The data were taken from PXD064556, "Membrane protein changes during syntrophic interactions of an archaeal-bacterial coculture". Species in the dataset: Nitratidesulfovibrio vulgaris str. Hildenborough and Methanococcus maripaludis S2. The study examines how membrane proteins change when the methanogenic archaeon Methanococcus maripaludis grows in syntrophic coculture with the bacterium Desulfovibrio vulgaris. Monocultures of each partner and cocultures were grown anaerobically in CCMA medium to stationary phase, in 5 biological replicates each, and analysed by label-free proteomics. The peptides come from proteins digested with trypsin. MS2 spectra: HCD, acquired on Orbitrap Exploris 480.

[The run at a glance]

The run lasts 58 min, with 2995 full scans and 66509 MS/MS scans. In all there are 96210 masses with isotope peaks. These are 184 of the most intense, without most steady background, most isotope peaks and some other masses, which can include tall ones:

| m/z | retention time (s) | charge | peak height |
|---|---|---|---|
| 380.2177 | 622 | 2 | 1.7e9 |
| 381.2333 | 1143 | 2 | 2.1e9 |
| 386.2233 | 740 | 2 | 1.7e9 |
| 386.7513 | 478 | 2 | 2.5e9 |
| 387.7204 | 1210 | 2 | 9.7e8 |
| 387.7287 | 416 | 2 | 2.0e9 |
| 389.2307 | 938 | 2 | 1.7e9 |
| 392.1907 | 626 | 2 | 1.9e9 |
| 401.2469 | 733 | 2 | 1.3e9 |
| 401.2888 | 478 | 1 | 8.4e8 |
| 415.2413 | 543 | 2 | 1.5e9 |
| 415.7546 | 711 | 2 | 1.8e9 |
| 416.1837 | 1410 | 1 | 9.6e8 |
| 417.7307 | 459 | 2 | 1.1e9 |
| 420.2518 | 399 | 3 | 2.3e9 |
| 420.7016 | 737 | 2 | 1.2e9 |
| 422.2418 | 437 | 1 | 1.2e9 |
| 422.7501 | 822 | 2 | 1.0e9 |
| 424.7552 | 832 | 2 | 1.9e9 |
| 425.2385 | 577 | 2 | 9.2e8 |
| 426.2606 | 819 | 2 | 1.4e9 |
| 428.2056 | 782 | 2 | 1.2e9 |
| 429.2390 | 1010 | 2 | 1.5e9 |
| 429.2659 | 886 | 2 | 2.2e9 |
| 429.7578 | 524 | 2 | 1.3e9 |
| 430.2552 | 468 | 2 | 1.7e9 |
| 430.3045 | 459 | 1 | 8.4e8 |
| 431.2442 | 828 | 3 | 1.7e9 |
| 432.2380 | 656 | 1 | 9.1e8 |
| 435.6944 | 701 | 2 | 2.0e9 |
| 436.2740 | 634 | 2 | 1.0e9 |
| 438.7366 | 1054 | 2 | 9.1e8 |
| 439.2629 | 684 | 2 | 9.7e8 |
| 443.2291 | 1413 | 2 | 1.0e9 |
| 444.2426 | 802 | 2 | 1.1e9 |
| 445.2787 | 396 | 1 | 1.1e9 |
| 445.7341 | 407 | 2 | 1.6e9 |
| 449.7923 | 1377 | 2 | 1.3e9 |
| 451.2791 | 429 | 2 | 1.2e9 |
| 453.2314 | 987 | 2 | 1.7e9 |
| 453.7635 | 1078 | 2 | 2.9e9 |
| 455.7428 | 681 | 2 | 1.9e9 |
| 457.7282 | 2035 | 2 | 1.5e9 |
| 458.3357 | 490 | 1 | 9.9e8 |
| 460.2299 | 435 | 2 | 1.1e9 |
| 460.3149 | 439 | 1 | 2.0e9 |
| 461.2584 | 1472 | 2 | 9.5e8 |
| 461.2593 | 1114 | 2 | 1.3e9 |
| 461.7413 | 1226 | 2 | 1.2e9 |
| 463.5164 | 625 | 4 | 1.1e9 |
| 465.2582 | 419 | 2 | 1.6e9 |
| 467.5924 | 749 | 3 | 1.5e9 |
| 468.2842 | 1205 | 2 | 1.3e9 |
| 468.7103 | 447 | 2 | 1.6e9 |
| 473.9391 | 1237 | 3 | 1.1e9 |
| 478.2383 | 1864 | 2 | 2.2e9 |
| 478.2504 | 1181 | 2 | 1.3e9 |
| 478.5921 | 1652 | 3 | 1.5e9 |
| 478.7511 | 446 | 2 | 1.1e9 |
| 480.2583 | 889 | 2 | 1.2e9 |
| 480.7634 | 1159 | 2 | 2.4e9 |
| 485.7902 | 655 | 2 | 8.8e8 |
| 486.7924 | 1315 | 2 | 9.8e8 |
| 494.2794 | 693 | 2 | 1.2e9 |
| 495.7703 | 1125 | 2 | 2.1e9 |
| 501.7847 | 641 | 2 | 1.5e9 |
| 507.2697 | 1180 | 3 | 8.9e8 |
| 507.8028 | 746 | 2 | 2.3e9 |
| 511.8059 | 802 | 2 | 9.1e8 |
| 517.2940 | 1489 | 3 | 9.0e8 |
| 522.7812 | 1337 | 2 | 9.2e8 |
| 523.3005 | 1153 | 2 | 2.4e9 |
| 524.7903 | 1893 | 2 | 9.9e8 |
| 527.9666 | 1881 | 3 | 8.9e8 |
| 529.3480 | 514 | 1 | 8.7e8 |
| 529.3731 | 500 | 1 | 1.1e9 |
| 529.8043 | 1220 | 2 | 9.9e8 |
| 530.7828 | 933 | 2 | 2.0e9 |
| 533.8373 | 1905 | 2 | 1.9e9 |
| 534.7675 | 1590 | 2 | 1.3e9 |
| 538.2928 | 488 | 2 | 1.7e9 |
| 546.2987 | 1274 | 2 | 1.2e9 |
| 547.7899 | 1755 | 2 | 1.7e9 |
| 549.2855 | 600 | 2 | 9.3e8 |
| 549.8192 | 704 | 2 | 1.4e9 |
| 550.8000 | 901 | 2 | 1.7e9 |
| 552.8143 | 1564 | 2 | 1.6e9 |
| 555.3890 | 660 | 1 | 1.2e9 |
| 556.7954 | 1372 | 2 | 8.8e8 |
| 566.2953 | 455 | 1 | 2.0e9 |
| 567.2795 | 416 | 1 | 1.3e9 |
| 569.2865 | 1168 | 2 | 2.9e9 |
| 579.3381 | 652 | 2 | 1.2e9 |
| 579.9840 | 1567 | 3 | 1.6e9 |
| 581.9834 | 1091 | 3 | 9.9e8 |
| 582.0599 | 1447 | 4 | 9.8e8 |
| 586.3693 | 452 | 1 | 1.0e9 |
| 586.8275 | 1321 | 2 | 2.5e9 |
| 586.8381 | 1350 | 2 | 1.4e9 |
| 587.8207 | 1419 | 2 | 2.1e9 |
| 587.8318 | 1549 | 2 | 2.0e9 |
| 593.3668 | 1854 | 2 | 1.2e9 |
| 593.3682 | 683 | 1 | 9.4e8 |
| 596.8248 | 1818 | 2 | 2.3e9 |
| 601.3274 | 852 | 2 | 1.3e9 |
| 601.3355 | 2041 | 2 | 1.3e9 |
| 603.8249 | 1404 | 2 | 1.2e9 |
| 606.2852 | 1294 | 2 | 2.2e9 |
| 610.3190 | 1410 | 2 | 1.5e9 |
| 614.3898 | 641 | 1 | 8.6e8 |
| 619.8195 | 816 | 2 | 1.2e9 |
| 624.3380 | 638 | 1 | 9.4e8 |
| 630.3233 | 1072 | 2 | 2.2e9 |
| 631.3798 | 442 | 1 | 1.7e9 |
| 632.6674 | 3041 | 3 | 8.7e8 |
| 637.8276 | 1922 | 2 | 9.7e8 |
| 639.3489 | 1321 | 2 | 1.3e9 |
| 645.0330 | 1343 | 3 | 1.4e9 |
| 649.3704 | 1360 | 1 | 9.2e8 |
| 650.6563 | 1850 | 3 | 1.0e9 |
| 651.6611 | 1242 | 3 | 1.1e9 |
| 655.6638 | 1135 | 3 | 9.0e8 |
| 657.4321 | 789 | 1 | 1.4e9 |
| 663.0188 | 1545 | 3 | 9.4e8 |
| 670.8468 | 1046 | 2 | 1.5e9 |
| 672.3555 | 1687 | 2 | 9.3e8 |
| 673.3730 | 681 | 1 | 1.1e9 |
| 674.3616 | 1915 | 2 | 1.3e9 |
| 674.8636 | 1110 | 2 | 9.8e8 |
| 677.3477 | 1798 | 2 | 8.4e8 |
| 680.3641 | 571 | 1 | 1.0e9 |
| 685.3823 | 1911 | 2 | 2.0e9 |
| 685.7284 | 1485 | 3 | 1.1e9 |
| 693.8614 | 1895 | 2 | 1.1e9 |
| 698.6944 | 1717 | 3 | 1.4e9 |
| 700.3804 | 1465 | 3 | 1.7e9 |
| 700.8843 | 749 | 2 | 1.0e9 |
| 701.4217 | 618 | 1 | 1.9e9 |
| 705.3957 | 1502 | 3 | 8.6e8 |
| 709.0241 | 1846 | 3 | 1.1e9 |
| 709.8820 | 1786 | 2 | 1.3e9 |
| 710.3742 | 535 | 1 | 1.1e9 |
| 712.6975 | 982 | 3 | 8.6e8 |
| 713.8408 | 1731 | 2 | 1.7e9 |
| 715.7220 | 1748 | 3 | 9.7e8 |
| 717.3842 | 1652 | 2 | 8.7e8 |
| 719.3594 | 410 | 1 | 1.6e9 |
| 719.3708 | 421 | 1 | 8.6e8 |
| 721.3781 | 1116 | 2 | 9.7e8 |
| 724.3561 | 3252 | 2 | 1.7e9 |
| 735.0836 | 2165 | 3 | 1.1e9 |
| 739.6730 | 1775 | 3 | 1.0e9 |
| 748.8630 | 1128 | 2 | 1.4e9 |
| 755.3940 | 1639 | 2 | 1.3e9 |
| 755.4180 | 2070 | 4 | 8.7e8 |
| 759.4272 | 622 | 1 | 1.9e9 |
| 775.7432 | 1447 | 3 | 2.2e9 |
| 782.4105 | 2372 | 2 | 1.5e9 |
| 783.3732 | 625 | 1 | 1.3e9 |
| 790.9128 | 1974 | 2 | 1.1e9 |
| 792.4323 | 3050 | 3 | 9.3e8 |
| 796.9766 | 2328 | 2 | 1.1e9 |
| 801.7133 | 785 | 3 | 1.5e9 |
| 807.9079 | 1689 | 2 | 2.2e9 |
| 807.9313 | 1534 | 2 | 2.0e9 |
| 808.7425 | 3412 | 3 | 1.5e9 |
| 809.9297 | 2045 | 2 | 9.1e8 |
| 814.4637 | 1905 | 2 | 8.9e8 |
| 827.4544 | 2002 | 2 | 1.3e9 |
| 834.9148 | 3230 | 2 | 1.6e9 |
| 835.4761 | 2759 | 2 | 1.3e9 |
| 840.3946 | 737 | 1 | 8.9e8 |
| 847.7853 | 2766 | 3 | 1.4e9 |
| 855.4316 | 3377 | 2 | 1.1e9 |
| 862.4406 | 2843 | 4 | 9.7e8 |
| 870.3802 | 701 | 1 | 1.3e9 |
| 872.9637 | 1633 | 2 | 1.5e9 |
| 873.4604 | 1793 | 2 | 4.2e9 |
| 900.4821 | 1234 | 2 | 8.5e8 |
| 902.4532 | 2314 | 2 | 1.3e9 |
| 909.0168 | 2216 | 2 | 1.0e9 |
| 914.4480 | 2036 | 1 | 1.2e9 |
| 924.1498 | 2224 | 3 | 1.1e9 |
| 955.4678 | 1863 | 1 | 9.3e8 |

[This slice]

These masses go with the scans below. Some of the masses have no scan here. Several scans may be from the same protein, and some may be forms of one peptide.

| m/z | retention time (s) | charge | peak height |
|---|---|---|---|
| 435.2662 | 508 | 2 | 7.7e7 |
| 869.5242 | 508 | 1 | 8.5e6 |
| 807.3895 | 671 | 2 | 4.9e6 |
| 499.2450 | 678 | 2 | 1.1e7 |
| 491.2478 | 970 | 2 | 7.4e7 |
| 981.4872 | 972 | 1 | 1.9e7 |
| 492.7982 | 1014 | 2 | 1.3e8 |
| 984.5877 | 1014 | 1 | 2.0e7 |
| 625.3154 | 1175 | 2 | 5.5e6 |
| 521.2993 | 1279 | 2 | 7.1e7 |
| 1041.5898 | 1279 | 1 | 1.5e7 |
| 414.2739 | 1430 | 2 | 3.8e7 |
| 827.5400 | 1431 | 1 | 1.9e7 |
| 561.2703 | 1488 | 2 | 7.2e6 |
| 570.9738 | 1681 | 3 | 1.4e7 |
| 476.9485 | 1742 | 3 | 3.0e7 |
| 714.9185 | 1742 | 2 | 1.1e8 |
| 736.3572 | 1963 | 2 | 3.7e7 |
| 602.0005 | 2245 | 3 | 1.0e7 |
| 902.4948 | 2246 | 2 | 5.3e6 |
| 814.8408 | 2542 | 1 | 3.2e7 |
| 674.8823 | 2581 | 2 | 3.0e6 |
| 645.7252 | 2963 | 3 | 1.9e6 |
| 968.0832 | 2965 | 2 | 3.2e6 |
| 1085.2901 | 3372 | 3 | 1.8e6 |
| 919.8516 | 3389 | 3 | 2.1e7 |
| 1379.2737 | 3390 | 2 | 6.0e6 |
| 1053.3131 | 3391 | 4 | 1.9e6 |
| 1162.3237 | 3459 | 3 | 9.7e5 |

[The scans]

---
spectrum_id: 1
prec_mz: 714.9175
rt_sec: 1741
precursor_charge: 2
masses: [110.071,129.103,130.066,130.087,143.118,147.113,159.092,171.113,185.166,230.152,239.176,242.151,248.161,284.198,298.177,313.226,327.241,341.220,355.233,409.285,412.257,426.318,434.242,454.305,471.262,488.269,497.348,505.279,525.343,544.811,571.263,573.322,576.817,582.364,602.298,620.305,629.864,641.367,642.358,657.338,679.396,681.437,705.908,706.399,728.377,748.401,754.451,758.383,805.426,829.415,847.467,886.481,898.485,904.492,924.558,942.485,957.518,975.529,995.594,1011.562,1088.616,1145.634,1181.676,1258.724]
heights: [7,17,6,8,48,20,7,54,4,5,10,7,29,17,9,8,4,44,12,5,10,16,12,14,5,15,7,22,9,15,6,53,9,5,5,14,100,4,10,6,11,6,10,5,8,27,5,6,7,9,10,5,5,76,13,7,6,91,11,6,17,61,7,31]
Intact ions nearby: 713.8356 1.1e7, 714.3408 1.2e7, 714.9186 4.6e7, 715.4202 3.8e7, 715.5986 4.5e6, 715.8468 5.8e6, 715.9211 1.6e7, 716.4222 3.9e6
Ions assigned: 147.113 y1 +K | 248.161 y2 +T | 434.242 y3 +W | 505.279 y4 +A | 620.305 y5 +D | 748.401 y6 +K | 847.467 y7 +V | 904.492 y8 +G | 975.529 y9 +A | 488.269 y9++ | 1088.616 y10 +L | 544.811 y10++ | 1145.634 y11 +G | 573.322 y11++ | 1258.724 y12 +L | 629.864 y12++ | 679.396 y13++ +V | 171.113 b2 +AV | 284.198 b3 +L | 341.220 b4 +G | 454.305 b5 +L | 525.343 b6 +A | 582.364 b7 +G | 681.437 b8 +V | 924.558 b10 +KD | 995.594 b11 +A | 1181.676 b12 +W | 129.103 y1-H2O | 130.087 y1-NH3 | 230.152 y2-H2O | 602.298 y5-H2O | 886.481 y8-H2O | 957.518 y9-H2O | 143.118 a2 | 313.226 a4 | 497.348 a6 | 705.908 p-H2O++ | 706.399 p-NH3++ | 242.151 internal GLA | 355.233 internal LGLA | 159.092 imm. W
Proposed sequence: AVLGLAGVKDAWTK 99%

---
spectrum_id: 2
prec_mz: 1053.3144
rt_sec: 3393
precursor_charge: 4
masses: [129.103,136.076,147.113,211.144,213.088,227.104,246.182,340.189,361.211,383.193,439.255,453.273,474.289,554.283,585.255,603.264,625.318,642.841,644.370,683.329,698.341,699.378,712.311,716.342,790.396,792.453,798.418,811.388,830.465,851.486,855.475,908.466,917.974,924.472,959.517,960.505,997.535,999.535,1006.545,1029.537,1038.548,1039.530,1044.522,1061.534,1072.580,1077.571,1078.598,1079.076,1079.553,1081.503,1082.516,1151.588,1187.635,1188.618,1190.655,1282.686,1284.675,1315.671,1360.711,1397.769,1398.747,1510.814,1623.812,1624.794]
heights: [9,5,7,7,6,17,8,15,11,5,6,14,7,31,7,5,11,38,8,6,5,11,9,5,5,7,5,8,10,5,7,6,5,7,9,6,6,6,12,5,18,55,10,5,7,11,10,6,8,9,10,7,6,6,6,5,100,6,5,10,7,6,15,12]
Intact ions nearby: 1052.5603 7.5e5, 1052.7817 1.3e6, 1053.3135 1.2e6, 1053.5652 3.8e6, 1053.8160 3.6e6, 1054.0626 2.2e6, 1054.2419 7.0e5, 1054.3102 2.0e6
Ions assigned: 147.113 y1 +K | 246.182 y2 +V | 361.211 y3 +D | 474.289 y4 +L | 830.465 y7 +EQV | 959.517 y8 +E | 1072.580 y9 +L | 1187.635 y10 +D | 1284.675 y11 +P | 642.841 y11++ | 1397.769 y12 +L | 699.378 y12++ | 1510.814 y13 +L | 603.264 b6 | 716.342 b7 +I | 1623.812 b15 | 1038.548 b19++ | 1151.588 b21++ +PE | 129.103 y1-H2O | 383.193 b4-H2O | 585.255 b6-H2O | 698.341 b7-H2O | 1061.534 b10-H2O | 908.466 b17-H2O++ | 1029.537 b19-H2O++ | 211.144 internal LP | 213.088 internal PD | 227.104 internal EP | 340.189 internal LEP | 439.255 internal PEIV | 453.273 internal PLLE | 554.283 internal PEIVD | 625.318 internal PEIVDA | 136.076 imm. Y
Proposed sequence: EGTISDISYIMDKGLPLLEPEIVDALLPDLEEQVLDVK 90%

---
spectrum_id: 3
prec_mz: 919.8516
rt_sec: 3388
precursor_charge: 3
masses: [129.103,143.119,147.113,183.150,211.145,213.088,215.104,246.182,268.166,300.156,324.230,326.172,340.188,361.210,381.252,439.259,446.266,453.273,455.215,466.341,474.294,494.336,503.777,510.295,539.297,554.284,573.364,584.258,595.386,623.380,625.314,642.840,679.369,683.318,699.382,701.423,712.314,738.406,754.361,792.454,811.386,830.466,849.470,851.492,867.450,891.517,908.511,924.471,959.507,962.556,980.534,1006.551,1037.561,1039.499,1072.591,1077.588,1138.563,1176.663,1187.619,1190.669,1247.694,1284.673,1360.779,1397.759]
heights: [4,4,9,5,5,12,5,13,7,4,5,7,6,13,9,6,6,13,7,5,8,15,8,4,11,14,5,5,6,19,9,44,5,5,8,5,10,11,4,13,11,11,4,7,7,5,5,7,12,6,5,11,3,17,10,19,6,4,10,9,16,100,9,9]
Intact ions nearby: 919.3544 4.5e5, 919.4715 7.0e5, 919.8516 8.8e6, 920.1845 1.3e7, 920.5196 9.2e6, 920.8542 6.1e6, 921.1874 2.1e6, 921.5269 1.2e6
Compared with scan 2, this peptide measures about 1452.70 Da lighter. Shared peaks include that scan's y7, y8, y9, y10, y11, y11++, y12 and y12++.
Ions assigned: 147.113 y1 +K | 246.182 y2 +V | 361.210 y3 +D | 474.294 y4 +L | 573.364 y5 +V | 701.423 y6 +Q | 830.466 y7 +E | 959.507 y8 +E | 1072.591 y9 +L | 1187.619 y10 +D | 1284.673 y11 +P | 642.840 y11++ | 1397.759 y12 +L | 699.382 y12++ | 268.166 b3 +GLP | 381.252 b4 +L | 494.336 b5 +L | 623.380 b6 +E | 849.470 b8 +PE | 962.556 b9 +I | 1176.663 b11 +VD | 1247.694 b12 +A | 1360.779 b13 +L | 129.103 y1-H2O | 143.119 a2 | 466.341 a5 | 595.386 a6 | 183.150 internal LP-CO | 211.145 internal LP | 213.088 internal PD | 215.104 internal VD | 300.156 internal DAL | 324.230 internal LPL | 326.172 internal LPD | 340.188 internal LEP | 439.259 internal PEIV | 453.273 internal PLLE | 455.215 internal PDLE | 554.284 internal PEIVD | 584.258 internal PDLEE | 679.369 internal PLLEPE | 712.314 internal PDLEEQ
Proposed sequence: GLPLLEPEIVDALLPDLEEQVLDVK 98%

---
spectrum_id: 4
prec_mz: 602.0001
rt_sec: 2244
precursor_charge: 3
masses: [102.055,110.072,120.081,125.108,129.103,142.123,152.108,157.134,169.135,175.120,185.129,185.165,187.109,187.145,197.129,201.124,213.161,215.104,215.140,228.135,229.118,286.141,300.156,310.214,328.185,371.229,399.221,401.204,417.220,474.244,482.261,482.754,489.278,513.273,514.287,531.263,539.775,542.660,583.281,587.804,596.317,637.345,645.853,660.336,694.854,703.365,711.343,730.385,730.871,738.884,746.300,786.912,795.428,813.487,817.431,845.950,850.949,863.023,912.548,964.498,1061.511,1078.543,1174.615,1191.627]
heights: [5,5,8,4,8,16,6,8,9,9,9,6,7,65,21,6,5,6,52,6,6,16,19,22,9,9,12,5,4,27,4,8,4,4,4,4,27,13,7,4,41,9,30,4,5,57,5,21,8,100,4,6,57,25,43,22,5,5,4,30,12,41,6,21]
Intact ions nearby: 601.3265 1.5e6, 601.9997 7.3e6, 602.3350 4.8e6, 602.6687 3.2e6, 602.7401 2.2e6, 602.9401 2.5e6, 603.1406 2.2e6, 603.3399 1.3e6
Ions assigned: 175.120 y1 +R | 417.220 y4 +NGA | 474.244 y5 +G | 817.431 y8 +SQK | 964.498 y9 +F | 482.754 y9++ | 1078.543 y10 +N | 539.775 y10++ | 1191.627 y11 +L | 596.317 y11++ | 645.853 y12++ +V | 703.365 y13++ +D | 738.884 y14++ +A | 795.428 y15++ +I | 845.950 y16++ +T | 215.140 b2 +LT | 514.287 b5 +IAD | 1061.511 y10-NH3 | 531.263 y10-NH3++ | 587.804 y11-NH3++ | 637.345 y12-NH3++ | 694.854 y13-NH3++ | 786.912 y15-NH3++ | 197.129 b2-H2O | 310.214 b3-H2O | 187.145 a2 | 157.134 internal IA-CO | 185.129 internal IA | 185.165 internal VL-CO | 187.109 internal DV-CO | 213.161 internal VL | 215.104 internal DV | 228.135 internal LN | 286.141 internal ADV | 300.156 internal IAD | 328.185 internal DVL | 401.204 internal TIAD | 120.081 imm. F
Proposed sequence: LTIADVLNFSQKGNGAR 99%

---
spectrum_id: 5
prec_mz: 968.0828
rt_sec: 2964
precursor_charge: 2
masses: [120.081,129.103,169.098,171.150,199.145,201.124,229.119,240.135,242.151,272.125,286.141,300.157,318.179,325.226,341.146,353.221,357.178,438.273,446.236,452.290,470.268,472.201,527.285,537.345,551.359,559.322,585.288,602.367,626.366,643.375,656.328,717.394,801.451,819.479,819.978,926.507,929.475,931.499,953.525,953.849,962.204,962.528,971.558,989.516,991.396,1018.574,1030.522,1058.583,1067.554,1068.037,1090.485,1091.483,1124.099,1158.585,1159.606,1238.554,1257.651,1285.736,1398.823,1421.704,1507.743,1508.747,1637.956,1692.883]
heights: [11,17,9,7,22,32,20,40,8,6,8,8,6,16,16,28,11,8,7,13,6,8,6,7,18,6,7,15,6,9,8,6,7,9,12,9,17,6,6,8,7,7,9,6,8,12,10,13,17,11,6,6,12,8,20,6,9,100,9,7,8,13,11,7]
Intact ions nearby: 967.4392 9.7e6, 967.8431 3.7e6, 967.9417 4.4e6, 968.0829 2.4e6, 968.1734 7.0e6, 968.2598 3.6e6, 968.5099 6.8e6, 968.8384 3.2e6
Ions assigned: 1018.574 y10 | 1285.736 y13 +PGI | 643.375 y13++ | 1398.823 y14 +L | 1637.956 y17 +PAA | 819.479 y17++ | 199.145 b2 +VV | 537.345 b6 | 171.150 a2 | 240.135 internal PAA | 353.221 internal PAAL | 527.285 internal PGISTA | 819.978 y17++ iso1
Proposed sequence: VVVPAALPGISTAVILGMAR 90%
Looks chimeric with: DLADGLALGVDAVALSYVQTPDDIRDAK, 3+, precursor 967.84. Ions: 229.119 b2 | 300.157 b3 | 585.288 b6 | 602.367 y5 | 656.328 b7 | 717.394 y6 | 929.475 y8 | 1030.522 y9 | 1158.585 y10 | 1257.651 y11 | 1507.743 y13

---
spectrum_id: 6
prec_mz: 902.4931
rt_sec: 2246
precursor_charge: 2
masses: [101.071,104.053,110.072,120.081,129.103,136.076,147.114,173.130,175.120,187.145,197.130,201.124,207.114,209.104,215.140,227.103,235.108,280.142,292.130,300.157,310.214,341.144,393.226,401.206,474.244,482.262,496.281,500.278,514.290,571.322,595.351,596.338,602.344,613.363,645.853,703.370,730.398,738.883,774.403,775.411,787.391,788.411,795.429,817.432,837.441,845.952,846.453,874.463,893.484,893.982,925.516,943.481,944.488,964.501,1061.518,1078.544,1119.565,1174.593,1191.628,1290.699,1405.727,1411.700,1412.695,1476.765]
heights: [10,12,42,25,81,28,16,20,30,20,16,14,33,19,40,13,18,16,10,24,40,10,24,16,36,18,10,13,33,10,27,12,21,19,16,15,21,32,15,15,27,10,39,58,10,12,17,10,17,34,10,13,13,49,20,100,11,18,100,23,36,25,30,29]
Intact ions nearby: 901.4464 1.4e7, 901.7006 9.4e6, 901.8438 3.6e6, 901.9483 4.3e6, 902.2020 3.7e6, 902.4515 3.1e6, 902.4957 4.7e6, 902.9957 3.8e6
The same neutral mass as scan 4, in a different charge state and at about the same time. The peaks in common include scan 4's y9, y10, y11, y12++, y13++, y14++, y15++ and y16++.
Ions assigned: 175.120 y1 +R | 474.244 y5 | 602.344 y6 +K | 730.398 y7 +Q | 817.432 y8 +S | 964.501 y9 +F | 1078.544 y10 +N | 1191.628 y11 +L | 1290.699 y12 +V | 645.853 y12++ | 1405.727 y13 +D | 703.370 y13++ | 1476.765 y14 +A | 738.883 y14++ | 795.429 y15++ +I | 845.952 y16++ +T | 215.140 b2 +LT | 514.290 b5 +IAD | 613.363 b6 +V | 1061.518 y10-NH3 | 1174.593 y11-NH3 | 837.441 y16-NH3++ | 197.130 b2-H2O | 310.214 b3-H2O | 496.281 b5-H2O | 595.351 b6-H2O | 187.145 a2 | 893.484 p-H2O++ | 893.982 p-NH3++ | 207.114 internal FS-CO | 235.108 internal FS | 300.157 internal IAD | 401.206 internal TIAD | 101.071 imm. Q | 120.081 imm. F | 846.453 y16++ iso1
Proposed sequence: LTIADVLNFSQKGNGAR 99%

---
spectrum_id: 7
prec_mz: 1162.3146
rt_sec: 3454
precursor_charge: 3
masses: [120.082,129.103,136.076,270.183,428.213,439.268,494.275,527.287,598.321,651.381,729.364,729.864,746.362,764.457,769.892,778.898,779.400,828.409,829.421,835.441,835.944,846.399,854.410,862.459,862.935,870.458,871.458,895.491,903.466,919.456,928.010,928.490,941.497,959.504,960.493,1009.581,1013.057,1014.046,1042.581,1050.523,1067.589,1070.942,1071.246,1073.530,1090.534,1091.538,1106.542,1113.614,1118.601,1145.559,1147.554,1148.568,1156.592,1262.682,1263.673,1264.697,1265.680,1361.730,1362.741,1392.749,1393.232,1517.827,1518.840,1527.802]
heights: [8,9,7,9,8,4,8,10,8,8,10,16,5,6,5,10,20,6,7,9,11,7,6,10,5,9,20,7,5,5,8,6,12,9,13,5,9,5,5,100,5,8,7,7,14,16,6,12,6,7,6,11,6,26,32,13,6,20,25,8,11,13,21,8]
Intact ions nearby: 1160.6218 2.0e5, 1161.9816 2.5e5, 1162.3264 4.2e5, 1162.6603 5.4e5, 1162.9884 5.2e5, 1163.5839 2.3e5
Ions assigned: 494.275 y4 | 854.410 y8 | 1050.523 y10 +PV | 1262.682 y12 +VL | 1361.730 y13 +V | 1517.827 y15 +GV | 428.213 b4 | 527.287 b5 +V | 598.321 b6 +A | 846.399 b8 +M[Oxidation]T | 959.504 b9 +L | 1090.534 b10 +M | 1147.554 b11 +G | 828.409 b8-H2O | 895.491 b9-CH4SO | 941.497 b9-H2O | 270.183 internal GVL | 120.082 imm. F | 1091.538 b10 iso1 | 1148.568 b11 iso1 | 1362.741 y13 iso1 | 1518.840 y15 iso1
Proposed sequence: VVNDVAM[Oxidation]TLMGPVGGVLAILGVVVLPVTSGDTAFR picked at isotope +1 85%; or other 15%

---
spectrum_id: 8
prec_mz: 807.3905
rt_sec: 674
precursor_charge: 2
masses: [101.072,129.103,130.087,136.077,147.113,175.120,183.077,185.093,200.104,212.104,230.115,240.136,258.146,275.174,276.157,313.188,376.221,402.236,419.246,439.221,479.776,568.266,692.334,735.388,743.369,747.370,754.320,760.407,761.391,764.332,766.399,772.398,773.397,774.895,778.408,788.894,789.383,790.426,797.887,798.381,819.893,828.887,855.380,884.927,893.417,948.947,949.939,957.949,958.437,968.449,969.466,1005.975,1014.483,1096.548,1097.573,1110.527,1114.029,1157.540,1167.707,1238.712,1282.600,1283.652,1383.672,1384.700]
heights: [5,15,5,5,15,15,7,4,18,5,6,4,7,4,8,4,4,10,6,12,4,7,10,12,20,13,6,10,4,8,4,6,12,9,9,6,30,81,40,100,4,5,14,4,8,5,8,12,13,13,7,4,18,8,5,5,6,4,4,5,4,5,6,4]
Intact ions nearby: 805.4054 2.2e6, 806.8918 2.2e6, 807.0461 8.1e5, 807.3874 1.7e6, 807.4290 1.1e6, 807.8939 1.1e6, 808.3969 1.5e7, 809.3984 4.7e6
Ions assigned: no assignments
Proposed sequence: none found

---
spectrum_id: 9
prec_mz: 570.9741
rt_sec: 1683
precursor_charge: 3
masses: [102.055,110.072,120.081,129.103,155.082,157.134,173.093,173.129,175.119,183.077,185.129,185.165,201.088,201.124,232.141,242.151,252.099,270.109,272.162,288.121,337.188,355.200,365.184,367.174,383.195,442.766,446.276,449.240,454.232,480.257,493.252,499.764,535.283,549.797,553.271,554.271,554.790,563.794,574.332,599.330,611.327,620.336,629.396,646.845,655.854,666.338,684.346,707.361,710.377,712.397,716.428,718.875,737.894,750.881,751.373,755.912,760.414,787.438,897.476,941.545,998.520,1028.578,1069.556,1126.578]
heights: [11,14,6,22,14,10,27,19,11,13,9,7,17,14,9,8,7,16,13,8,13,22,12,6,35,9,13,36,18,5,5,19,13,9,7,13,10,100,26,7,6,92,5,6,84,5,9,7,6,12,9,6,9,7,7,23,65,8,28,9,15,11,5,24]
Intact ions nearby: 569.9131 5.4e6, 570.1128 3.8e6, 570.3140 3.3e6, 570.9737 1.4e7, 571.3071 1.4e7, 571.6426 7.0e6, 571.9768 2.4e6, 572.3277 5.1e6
Ions assigned: 175.119 y1 +R | 232.141 y2 +G | 446.276 y4 +TI | 574.332 y5 +Q | 760.414 y6 +W | 897.476 y7 +H | 449.240 y7++ | 998.520 y8 +T | 499.764 y8++ | 1069.556 y9 +A | 535.283 y9++ | 1126.578 y10 +G | 563.794 y10++ | 620.336 y11++ +L | 655.854 y12++ +A | 712.397 y13++ +L | 755.912 y14++ +S | 201.088 b2 +EA | 288.121 b3 +S | 554.790 y10-H2O++ | 611.327 y11-H2O++ | 646.845 y12-H2O++ | 183.077 b2-H2O | 270.109 b3-H2O | 383.195 b4-H2O | 454.232 b5-H2O | 102.055 a1 | 173.093 a2 | 157.134 internal LA-CO | 173.129 internal SL-CO | 185.129 internal LA | 201.124 internal SL | 242.151 internal ALG | 272.162 internal ASL | 367.174 internal GATH | 110.072 imm. H
Proposed sequence: EASLALGATHWQTIGR 99%

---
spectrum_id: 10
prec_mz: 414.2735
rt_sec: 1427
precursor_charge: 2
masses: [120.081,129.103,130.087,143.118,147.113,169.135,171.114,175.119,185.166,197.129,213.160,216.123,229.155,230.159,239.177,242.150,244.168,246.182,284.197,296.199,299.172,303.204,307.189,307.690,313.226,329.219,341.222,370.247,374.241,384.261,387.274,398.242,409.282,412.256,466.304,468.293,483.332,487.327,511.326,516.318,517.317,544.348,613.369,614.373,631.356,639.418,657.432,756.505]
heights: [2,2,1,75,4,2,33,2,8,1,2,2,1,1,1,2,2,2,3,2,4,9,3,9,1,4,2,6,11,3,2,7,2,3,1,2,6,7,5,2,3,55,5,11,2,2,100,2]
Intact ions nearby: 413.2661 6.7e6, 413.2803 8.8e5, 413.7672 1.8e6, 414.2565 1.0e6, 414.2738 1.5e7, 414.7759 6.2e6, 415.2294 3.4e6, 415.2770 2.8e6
Relative to scan 1, this peptide measures about 601.29 Da lighter. The peaks in common include scan 1's b2, b3, b4 and y1. Moved by the same mass, divided by the ion's charge: scan 1's y7 to 246.182 (y2 here), y8 to 303.204 (y3 here), y9 to 374.241 (y4 here), y10 to 487.327 (y5 here), y10++ to 244.168 (y5++ here).
Ions assigned: 147.113 y1 +K | 246.182 y2 +V | 303.204 y3 +G | 374.241 y4 +A | 487.327 y5 +L | 244.168 y5++ | 544.348 y6 +G | 657.432 y7 +L | 329.219 y7++ | 756.505 y8 +V | 171.114 b2 +AV | 284.197 b3 +L | 341.222 b4 +G | 129.103 y1-H2O | 130.087 y1-NH3 | 229.155 y2-NH3 | 143.118 a2 | 313.226 a4 | 185.166 internal VL-CO | 213.160 internal VL | 242.150 internal GLA | 299.172 internal GLAG
Proposed sequence: AVLGLAGVK 99%

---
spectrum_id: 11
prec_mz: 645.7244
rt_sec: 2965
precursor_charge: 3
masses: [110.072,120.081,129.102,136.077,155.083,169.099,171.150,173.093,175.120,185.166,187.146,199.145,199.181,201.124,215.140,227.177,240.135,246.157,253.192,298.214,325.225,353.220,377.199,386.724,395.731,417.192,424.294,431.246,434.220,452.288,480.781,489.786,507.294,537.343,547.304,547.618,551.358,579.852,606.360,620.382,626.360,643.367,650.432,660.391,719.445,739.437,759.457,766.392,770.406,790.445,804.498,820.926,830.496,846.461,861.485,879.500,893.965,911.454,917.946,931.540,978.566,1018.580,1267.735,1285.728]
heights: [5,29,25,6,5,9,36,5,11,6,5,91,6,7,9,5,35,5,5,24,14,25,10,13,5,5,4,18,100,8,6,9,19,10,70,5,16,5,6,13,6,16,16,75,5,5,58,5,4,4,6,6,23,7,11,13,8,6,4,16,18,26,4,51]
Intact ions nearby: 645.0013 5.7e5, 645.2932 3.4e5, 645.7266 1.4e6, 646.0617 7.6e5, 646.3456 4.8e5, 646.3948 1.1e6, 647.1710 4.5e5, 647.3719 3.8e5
The same neutral mass as scan 5, at another charge and at about the same time. The peaks in common include scan 5's b2, b6, y10, y13 and y13++.
Ions assigned: 175.120 y1 +R | 246.157 y2 +A | 377.199 y3 +M | 434.220 y4 +G | 547.304 y5 +L | 660.391 y6 +I | 759.457 y7 +V | 830.496 y8 +A | 931.540 y9 +T | 1018.580 y10 +S | 1285.728 y13 +PGI | 643.367 y13++ | 199.145 b2 +VV | 298.214 b3 +V | 537.343 b6 +PAA | 650.432 b7 +L | 804.498 b9 +PG | 417.192 y4-NH3 | 1267.735 y13-H2O | 171.150 a2 | 155.083 internal PG | 169.099 internal PA | 173.093 internal TA | 199.181 internal IL-CO | 201.124 internal IS | 227.177 internal IL | 240.135 internal PAA | 353.220 internal PAAL | 507.294 internal PAALPG
Proposed sequence: VVVPAALPGISTAVILGMAR 99%

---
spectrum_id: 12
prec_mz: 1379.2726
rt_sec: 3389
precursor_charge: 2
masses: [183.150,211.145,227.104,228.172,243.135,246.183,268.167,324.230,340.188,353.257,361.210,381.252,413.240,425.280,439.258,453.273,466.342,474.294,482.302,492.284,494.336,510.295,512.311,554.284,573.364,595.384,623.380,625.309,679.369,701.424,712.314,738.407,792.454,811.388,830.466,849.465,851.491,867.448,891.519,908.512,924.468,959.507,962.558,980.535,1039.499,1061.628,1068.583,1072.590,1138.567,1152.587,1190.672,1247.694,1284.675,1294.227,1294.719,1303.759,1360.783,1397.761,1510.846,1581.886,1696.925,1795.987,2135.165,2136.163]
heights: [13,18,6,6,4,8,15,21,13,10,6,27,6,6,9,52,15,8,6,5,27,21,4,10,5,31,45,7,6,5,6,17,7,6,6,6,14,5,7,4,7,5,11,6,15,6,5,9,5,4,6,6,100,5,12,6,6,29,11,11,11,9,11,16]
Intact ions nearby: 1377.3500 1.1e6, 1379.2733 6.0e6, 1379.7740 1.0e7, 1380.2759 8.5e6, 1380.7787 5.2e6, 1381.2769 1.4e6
Same neutral mass as scan 3, at another charge and at about the same time. Recurring here: scan 3's y4, y5, y6, y7, y8, y9, y11 and y12.
Ions assigned: 246.183 y2 +VK | 361.210 y3 +D | 474.294 y4 +L | 573.364 y5 +V | 701.424 y6 +Q | 830.466 y7 +E | 959.507 y8 +E | 1072.590 y9 +L | 1284.675 y11 +PD | 1397.761 y12 +L | 1510.846 y13 +L | 1581.886 y14 +A | 1696.925 y15 +D | 1795.987 y16 +V | 2135.165 y19 +PEI | 1294.227 y23++ | 268.167 b3 +GLP | 381.252 b4 +L | 494.336 b5 +L | 623.380 b6 +E | 962.558 b9 +PEI | 1061.628 b10 +V | 1247.694 b12 +DA | 1360.783 b13 +L | 228.172 y2-H2O | 353.257 a4 | 466.342 a5 | 595.384 a6 | 183.150 internal LP-CO | 211.145 internal LP | 227.104 internal EP | 243.135 internal LE | 324.230 internal LPL | 340.188 internal LEP | 413.240 internal DALL | 439.258 internal PEIV | 453.273 internal PLLE | 554.284 internal PEIVD | 679.369 internal PLLEPE | 712.314 internal PDLEEQ | 1294.719 y23++ iso1 | 2136.163 y19 iso1
Proposed sequence: GLPLLEPEIVDALLPDLEEQVLDVK 99%

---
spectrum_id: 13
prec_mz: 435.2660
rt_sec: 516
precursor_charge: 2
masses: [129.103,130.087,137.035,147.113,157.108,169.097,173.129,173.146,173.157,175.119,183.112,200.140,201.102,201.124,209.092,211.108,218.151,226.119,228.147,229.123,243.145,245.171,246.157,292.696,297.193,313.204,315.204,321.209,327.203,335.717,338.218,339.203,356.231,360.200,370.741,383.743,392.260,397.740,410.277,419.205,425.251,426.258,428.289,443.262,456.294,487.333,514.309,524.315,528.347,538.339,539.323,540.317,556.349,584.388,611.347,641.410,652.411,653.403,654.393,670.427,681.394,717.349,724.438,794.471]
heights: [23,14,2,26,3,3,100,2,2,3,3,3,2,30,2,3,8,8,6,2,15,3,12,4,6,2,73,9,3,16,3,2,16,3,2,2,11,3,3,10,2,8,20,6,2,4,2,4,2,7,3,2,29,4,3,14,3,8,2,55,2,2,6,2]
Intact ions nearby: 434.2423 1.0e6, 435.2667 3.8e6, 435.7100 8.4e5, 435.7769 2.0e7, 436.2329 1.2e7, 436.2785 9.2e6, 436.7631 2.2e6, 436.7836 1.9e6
Ions assigned: 147.113 y1 +K | 487.333 y4 +AIR | 584.388 y5 +P | 292.696 y5++ | 641.410 y6 +G | 321.209 y6++ | 370.741 y7++ +V | 229.123 b2 +EV | 129.103 y1-H2O | 130.087 y1-NH3 | 211.108 b2-H2O | 201.124 a2 | 426.258 p-H2O++
Proposed sequence: EVGPAIRK 99%

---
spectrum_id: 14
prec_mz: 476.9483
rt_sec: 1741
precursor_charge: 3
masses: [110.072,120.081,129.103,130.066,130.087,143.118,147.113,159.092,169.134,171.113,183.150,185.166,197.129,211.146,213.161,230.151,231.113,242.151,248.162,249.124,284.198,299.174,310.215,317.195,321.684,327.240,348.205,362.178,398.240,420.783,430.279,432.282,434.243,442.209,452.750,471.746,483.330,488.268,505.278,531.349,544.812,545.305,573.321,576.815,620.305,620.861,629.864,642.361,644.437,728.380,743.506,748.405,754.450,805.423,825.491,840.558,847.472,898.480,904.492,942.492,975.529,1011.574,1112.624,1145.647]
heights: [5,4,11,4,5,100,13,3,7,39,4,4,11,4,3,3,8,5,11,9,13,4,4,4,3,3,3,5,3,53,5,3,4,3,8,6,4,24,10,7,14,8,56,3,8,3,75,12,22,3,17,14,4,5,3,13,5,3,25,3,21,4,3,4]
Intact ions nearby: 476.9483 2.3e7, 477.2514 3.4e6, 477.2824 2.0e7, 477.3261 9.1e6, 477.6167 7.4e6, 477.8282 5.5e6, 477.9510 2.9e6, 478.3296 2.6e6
Same neutral mass as scan 1, in a different charge state and at about the same time. The peaks in common include that scan's y6, y7, y8, y9, y9++, y10++, y11++ and y12++.
Ions assigned: 147.113 y1 +K | 248.162 y2 +T | 434.243 y3 +W | 505.278 y4 +A | 620.305 y5 +D | 748.405 y6 +K | 847.472 y7 +V | 904.492 y8 +G | 452.750 y8++ | 975.529 y9 +A | 488.268 y9++ | 544.812 y10++ +L | 573.321 y11++ +G | 629.864 y12++ +L | 171.113 b2 +AV | 284.198 b3 +L | 129.103 y1-H2O | 130.087 y1-NH3 | 230.151 y2-H2O | 620.861 y12-H2O++ | 143.118 a2 | 185.166 internal VL-CO | 213.161 internal VL | 242.151 internal GLA | 299.174 internal GLAG | 159.092 imm. W
Proposed sequence: AVLGLAGVKDAWTK 99%
Looks chimeric with: IPVIVATLK, 2+, precursor 477.33. Ions: 211.146 b2 | 310.215 b3 | 432.282 y4 | 531.349 y5 | 644.437 y6 | 743.506 y7 | 840.558 y8

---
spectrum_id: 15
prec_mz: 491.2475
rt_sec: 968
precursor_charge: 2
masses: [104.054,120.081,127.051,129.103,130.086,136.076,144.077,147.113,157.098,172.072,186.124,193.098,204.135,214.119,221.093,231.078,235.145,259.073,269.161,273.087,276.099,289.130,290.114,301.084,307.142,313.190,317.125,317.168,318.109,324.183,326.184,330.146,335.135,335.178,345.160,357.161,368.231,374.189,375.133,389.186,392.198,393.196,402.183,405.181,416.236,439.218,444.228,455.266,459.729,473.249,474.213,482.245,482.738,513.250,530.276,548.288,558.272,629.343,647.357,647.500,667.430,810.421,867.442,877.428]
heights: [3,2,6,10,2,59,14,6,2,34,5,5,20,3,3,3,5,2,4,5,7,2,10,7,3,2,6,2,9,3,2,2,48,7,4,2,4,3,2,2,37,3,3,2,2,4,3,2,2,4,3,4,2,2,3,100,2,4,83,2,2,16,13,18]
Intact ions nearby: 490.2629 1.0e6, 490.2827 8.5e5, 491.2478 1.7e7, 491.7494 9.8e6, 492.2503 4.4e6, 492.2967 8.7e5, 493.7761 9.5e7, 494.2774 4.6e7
Ions assigned: 147.113 y1 +K | 204.135 y2 +G | 335.178 y3 +M | 392.198 y4 +G | 548.288 y6 +GV | 647.357 y7 +V | 324.183 y7++ | 810.421 y8 +Y | 867.442 y9 +G | 172.072 b2 +NG | 335.135 b3 +Y | 129.103 y1-H2O | 130.086 y1-NH3 | 186.124 y2-H2O | 317.168 y3-H2O | 374.189 y4-H2O | 317.125 b3-H2O | 318.109 b3-NH3 | 144.077 a2 | 307.142 a3 | 482.245 p-H2O++ | 482.738 p-NH3++ | 157.098 internal VG | 193.098 internal GY-CO | 214.119 internal GVG | 221.093 internal GY | 313.190 internal VGVG | 345.160 internal GVGM | 104.054 imm. M | 136.076 imm. Y
Proposed sequence: NGYVGVGMGK 99%

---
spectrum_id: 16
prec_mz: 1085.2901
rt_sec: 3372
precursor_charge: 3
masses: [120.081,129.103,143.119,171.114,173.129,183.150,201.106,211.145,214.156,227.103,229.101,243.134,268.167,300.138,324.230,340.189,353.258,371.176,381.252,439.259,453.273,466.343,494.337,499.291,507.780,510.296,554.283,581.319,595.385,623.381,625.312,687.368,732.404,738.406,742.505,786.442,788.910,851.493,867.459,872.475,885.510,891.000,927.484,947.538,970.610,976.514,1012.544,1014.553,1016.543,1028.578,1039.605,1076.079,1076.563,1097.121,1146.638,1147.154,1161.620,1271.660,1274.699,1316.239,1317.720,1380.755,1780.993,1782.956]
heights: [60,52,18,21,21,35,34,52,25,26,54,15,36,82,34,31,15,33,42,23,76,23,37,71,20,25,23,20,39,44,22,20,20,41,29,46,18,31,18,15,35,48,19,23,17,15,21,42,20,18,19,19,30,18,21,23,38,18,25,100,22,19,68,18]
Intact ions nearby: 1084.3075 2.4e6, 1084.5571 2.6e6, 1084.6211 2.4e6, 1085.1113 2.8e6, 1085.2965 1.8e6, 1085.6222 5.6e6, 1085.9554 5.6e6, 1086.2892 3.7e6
Against scan 3, the neutral mass is about 496.32 Da heavier. The peaks in common include that scan's b3, b4, b5 and b6. Shifted by that mass, divided by the ion's charge: that scan's y2 to 742.505 (y6 here), y4 to 970.610 (y8 here), y11 to 1780.993 (y15 here), y11++ to 891.000 (y15++ here), y12++ to 947.538 (y16++ here).
Ions assigned: 742.505 y6 | 970.610 y8 +LD | 1780.993 y15 | 891.000 y15++ | 947.538 y16++ +L | 1039.605 y18++ +AL | 1097.121 y19++ +D | 1146.638 y20++ +V | 1316.239 y23++ +PEI | 1380.755 y24++ +E | 171.114 b2 +GL | 268.167 b3 +P | 381.252 b4 +L | 494.337 b5 +L | 623.381 b6 +E | 143.119 a2 | 353.258 a4 | 466.343 a5 | 595.385 a6 | 324.230 internal LPL | 340.189 internal LEP | 439.259 internal PEIV | 453.273 internal PLLE | 554.283 internal PEIVD
Proposed sequence: GLPLLEPEIVDALLPDLEEQVLDVKLVQR 90%

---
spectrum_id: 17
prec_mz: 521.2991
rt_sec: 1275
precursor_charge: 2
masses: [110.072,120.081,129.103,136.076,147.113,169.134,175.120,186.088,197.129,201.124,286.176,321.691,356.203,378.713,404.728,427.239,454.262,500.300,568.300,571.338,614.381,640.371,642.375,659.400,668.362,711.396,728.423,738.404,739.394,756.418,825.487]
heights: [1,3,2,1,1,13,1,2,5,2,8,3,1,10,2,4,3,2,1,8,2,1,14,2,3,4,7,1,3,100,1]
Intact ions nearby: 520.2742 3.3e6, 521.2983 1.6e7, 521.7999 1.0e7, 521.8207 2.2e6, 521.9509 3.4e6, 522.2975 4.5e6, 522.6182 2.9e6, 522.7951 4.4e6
Ions assigned: 286.176 y3 +PVA | 500.300 b4 | 571.338 b5 +A | 642.375 b6 +A | 321.691 b6++ | 756.418 b7 +N | 378.713 b7++ | 427.239 b8++ +P | 738.404 b7-H2O | 739.394 b7-NH3 | 614.381 a6 | 728.423 a7 | 169.134 internal PV-CO | 186.088 internal AN | 197.129 internal PV | 120.081 imm. F
Proposed sequence: RPVFAANPVA 99%

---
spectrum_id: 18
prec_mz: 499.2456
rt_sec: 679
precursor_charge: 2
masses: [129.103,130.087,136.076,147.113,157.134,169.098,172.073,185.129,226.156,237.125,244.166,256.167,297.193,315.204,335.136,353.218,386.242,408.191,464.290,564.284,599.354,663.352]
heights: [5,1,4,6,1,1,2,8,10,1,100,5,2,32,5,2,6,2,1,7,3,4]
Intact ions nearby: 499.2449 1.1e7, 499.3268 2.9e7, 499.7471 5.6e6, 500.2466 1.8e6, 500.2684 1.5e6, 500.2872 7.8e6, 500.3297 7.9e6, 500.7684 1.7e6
Against scan 15, this peptide measures about 16.00 Da heavier. The peaks in common include scan 15's b2, b3 and y1. Shifted by that mass: that scan's y4 to 408.191, y6 to 564.284, y7 to 663.352.
Ions assigned: 147.113 y1 +K | 408.191 y4 +GM[Oxidation]G | 564.284 y6 +GV | 663.352 y7 +V | 172.073 b2 +NG | 335.136 b3 +Y | 129.103 y1-H2O | 130.087 y1-NH3 | 599.354 y7-CH4SO | 136.076 imm. Y
Proposed sequence: NGYVGVGM[Oxidation]GK 90%

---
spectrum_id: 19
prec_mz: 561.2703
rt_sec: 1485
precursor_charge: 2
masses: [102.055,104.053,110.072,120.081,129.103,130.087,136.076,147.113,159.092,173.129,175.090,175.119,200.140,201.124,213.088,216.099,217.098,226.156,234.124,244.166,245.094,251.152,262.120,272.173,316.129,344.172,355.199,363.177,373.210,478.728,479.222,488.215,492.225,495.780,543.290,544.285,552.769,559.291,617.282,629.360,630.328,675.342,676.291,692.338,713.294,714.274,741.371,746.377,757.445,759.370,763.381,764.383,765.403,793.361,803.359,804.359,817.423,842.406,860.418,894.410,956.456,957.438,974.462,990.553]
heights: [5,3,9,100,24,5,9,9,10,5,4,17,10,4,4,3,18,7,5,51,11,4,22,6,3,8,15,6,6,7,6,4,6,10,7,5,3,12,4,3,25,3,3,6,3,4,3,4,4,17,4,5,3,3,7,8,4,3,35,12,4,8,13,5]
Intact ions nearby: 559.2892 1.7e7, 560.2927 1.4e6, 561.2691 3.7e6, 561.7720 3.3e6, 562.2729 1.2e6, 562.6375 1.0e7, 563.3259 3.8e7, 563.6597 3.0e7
Ions assigned: 147.113 y1 +K | 244.166 y2 +P | 373.210 y3 +E | 559.291 y4 +W | 630.328 y5 +A | 759.370 y6 +E | 860.418 y7 +T | 974.462 y8 +N | 262.120 b2 +FN | 129.103 y1-H2O | 130.087 y1-NH3 | 226.156 y2-H2O | 355.199 y3-H2O | 842.406 y7-H2O | 956.456 y8-H2O | 957.438 y8-NH3 | 478.728 y8-H2O++ | 479.222 y8-NH3++ | 245.094 b2-NH3 | 234.124 a2 | 216.099 internal NT | 316.129 internal WE | 488.215 internal TEAW | 102.055 imm. E | 120.081 imm. F | 159.092 imm. W
Proposed sequence: FNTEAWEPK 99%
Looks chimeric with: TGTREEELASLEGMR, 3+, precursor 560.28. Ions: 175.119 y1 | 492.225 y4 | 692.338 y6 | 763.381 y7 | 803.359 b7

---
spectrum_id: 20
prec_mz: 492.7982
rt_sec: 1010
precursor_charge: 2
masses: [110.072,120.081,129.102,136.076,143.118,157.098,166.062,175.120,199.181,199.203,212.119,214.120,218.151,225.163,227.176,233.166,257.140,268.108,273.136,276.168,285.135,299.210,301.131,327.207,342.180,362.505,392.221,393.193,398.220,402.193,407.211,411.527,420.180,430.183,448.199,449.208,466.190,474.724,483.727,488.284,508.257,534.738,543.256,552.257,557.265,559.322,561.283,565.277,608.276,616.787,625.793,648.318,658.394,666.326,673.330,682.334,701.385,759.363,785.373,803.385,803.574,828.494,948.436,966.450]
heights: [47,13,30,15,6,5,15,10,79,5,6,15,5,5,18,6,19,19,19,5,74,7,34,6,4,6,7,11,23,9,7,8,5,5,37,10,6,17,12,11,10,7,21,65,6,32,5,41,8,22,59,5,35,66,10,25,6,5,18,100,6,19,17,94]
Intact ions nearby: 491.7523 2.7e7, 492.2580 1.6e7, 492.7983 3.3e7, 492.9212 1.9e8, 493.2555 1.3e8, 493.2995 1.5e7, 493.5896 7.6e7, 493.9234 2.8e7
Ions assigned: 218.151 y2 +AK | 488.284 y5 +GNV | 559.322 y6 +A | 658.394 y7 +V | 828.494 y9 +GL | 157.098 b2 +GV | 214.120 b3 +G | 327.207 b4 +L | 299.210 y3-H2O | 129.102 a2
Proposed sequence: GVGLVAGNVAK 90%
Looks chimeric with: IIFHYHTGTMTR, 3+, precursor 492.92. Ions: 175.120 y1 | 227.176 b2 | 276.168 y2 | 407.211 y3 | 508.257 y4 | 565.277 y5 | 666.326 y6 | 803.385 y7 | 966.450 y8

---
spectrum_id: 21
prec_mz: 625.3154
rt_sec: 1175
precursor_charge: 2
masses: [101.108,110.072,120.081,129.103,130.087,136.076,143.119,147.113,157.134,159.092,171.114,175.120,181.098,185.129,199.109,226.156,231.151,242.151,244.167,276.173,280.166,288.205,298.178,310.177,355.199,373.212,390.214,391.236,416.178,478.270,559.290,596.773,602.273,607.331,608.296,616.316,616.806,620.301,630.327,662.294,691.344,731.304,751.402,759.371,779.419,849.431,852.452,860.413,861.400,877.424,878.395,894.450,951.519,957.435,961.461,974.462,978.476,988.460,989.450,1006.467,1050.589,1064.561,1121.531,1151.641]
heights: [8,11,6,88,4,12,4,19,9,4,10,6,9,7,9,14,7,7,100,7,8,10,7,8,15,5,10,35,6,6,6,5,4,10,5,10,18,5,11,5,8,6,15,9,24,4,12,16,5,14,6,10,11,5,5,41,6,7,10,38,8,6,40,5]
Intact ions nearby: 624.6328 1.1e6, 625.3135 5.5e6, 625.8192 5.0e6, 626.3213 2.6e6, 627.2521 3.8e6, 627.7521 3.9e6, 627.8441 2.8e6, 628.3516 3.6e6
Relative to scan 19, this peptide measures about 128.09 Da heavier. Recurring here: scan 19's y1, y2, y3, y4, y5, y6, y7 and y8. Moved by the same mass: that scan's b2 to 390.214 (b3 here).
Ions assigned: 147.113 y1 +K | 244.167 y2 +P | 373.212 y3 +E | 559.290 y4 +W | 630.327 y5 +A | 759.371 y6 +E | 860.413 y7 +T | 974.462 y8 +N | 1121.531 y9 +F | 276.173 b2 +KF | 390.214 b3 +N | 620.301 b5 +TE | 691.344 b6 +A | 877.424 b7 +W | 1006.467 b8 +E | 129.103 y1-H2O | 130.087 y1-NH3 | 226.156 y2-H2O | 355.199 y3-H2O | 957.435 y8-NH3 | 988.460 b8-H2O | 101.108 a1 | 849.431 a7 | 978.476 a8 | 616.316 p-H2O++ | 616.806 p-NH3++ | 416.178 internal NTEA | 120.081 imm. F | 159.092 imm. W
Proposed sequence: KFNTEAWEPK 99%

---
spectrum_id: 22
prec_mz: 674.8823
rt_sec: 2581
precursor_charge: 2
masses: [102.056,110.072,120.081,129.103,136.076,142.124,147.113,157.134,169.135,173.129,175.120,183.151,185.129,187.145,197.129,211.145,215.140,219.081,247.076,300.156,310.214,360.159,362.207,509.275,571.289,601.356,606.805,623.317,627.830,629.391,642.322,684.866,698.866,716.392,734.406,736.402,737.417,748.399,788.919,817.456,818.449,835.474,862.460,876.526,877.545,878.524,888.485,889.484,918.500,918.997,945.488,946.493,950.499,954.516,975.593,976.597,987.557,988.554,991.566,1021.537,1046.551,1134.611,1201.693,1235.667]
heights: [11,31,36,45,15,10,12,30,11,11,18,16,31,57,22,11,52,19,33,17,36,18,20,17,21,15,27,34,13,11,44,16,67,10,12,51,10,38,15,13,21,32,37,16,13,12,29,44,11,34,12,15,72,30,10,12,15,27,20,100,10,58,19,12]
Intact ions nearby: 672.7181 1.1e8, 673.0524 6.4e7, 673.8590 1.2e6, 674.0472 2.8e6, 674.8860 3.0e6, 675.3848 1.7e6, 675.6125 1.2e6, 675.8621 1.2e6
Relative to scan 6, this peptide measures about 455.22 Da lighter. Recurring here: that scan's b2. Shifted by that mass: scan 6's y8 to 362.207 (y3 here), y9 to 509.275 (y4 here), y10 to 623.317 (y5 here), y11 to 736.402 (y6 here), y12 to 835.474 (y7 here).
Ions assigned: 147.113 y1 +K | 362.207 y3 +SQ | 509.275 y4 +F | 623.317 y5 +N | 736.402 y6 +L | 835.474 y7 +V | 950.499 y8 +D | 1021.537 y9 +A | 1134.611 y10 +I | 1235.667 y11 +T | 215.140 b2 +LT | 987.557 b9 | 129.103 y1-H2O | 817.456 y7-H2O | 818.449 y7-NH3 | 197.129 b2-H2O | 310.214 b3-H2O | 187.145 a2 | 157.134 internal IA-CO | 185.129 internal IA | 300.156 internal IAD | 120.081 imm. F
Proposed sequence: LTIADVLNFSQK 99%

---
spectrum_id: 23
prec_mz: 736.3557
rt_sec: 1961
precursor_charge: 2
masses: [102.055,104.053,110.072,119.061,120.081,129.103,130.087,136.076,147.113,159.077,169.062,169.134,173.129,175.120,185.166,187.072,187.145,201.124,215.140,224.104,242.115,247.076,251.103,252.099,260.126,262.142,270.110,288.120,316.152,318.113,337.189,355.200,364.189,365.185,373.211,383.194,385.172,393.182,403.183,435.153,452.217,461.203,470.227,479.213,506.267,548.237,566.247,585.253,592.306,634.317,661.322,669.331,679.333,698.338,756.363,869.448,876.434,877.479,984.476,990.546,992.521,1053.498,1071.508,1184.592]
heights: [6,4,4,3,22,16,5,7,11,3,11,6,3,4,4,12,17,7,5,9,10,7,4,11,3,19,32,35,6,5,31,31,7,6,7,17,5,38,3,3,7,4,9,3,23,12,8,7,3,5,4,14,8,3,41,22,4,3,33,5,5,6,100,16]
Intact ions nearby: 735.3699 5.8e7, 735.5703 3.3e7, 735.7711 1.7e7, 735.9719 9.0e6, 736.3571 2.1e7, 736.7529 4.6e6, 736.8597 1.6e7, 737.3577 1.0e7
Ions assigned: 147.113 y1 +K | 262.142 y2 +D | 393.182 y3 +M | 506.267 y4 +I | 669.331 y5 +Y | 756.363 y6 +S | 869.448 y7 +I | 984.476 y8 +D | 1071.508 y9 +S | 1184.592 y10 +I | 187.072 b2 +EG | 288.120 b3 +T | 129.103 y1-H2O | 130.087 y1-NH3 | 1053.498 y9-H2O | 634.317 y11-H2O++ | 169.062 b2-H2O | 270.110 b3-H2O | 383.194 b4-H2O | 470.227 b5-H2O | 585.253 b6-H2O | 698.338 b7-H2O | 102.055 a1 | 159.077 a2 | 260.126 a3 | 173.129 internal IS-CO | 187.145 internal TI-CO | 201.124 internal IS | 215.140 internal TI | 247.076 internal MD | 251.103 internal SY | 316.152 internal ISD | 364.189 internal ISY | 403.183 internal SDIS | 479.213 internal DISY | 104.053 imm. M | 136.076 imm. Y
Proposed sequence: EGTISDISYIMDK 99%

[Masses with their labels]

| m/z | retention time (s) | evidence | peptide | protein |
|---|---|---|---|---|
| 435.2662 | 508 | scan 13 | EVGPAIRK | rps5 |
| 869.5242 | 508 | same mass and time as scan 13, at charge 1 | EVGPAIRK | rps5 |
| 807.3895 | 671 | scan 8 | no label | - |
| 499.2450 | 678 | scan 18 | NGYVGVGM[Oxidation]GK | rps5 |
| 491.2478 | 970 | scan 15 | NGYVGVGMGK | rps5 |
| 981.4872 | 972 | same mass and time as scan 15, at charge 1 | NGYVGVGMGK | rps5 |
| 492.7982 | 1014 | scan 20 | GVGLVAGNVAK | rps5 |
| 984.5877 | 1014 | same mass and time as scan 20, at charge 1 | GVGLVAGNVAK | rps5 |
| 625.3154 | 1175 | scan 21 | KFNTEAWEPK | rps5 |
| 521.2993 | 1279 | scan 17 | RPVFAANPVA | Carbon starvation protein A, putative (Q72EH9) |
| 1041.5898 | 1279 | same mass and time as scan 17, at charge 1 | RPVFAANPVA | Carbon starvation protein A, putative (Q72EH9) |
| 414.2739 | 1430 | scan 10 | AVLGLAGVK | rps5 |
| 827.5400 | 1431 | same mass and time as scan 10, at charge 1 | AVLGLAGVK | rps5 |
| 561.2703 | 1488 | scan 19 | FNTEAWEPK | rps5 |
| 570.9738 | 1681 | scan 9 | EASLALGATHWQTIGR | pstC |
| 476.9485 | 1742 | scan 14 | AVLGLAGVKDAWTK | rps5 |
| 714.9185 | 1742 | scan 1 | AVLGLAGVKDAWTK | rps5 |
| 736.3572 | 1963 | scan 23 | EGTISDISYIMDK | rps5 |
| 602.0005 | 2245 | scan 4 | LTIADVLNFSQKGNGAR | Carbon starvation protein A, putative (Q72EH9) |
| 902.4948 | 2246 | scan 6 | LTIADVLNFSQKGNGAR | Carbon starvation protein A, putative (Q72EH9) |
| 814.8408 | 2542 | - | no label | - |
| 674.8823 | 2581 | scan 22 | LTIADVLNFSQK | Carbon starvation protein A, putative (Q72EH9) |
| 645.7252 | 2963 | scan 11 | VVVPAALPGISTAVILGMAR | pstC |
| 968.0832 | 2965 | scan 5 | VVVPAALPGISTAVILGMAR | pstC |
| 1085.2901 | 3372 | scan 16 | GLPLLEPEIVDALLPDLEEQVLDVKLVQR | rps5 |
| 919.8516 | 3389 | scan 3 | GLPLLEPEIVDALLPDLEEQVLDVK | rps5 |
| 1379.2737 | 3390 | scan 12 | GLPLLEPEIVDALLPDLEEQVLDVK | rps5 |
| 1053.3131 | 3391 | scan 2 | EGTISDISYIMDKGLPLLEPEIVDALLPDLEEQVLDVK | rps5 |
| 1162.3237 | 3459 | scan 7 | VVNDVAM[Oxidation]TLMGPVGGVLAILGVVVLPVTSGDTAFR picked at isotope +1 | Carbon starvation protein A, putative (Q72EH9) |

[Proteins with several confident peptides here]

- Scans 1, 2, 3, 10, 12, 13, 14, 15, 16, 18, 19, 20, 21 and 23: 11 peptides of Small ribosomal subunit protein uS5 (rps5, Q6LXD3, Methanococcus maripaludis). These scans cover residues 10-19, 28-69, 89-98, 101-108 and 158-182 of its 225 residues.
- Scans 4, 6, 7, 17 and 22: 4 peptides of Carbon starvation protein A, putative (DVU_0599, Q72EH9, Nitratidesulfovibrio vulgaris). These scans cover residues 307-341, 345-361 and 464-473 of its 473 residues.
- Scans 5, 9 and 11: 2 peptides of Phosphate transport system permease protein (pstC, Q728X4, Nitratidesulfovibrio vulgaris). These scans cover residues 177-212 of its 295 residues.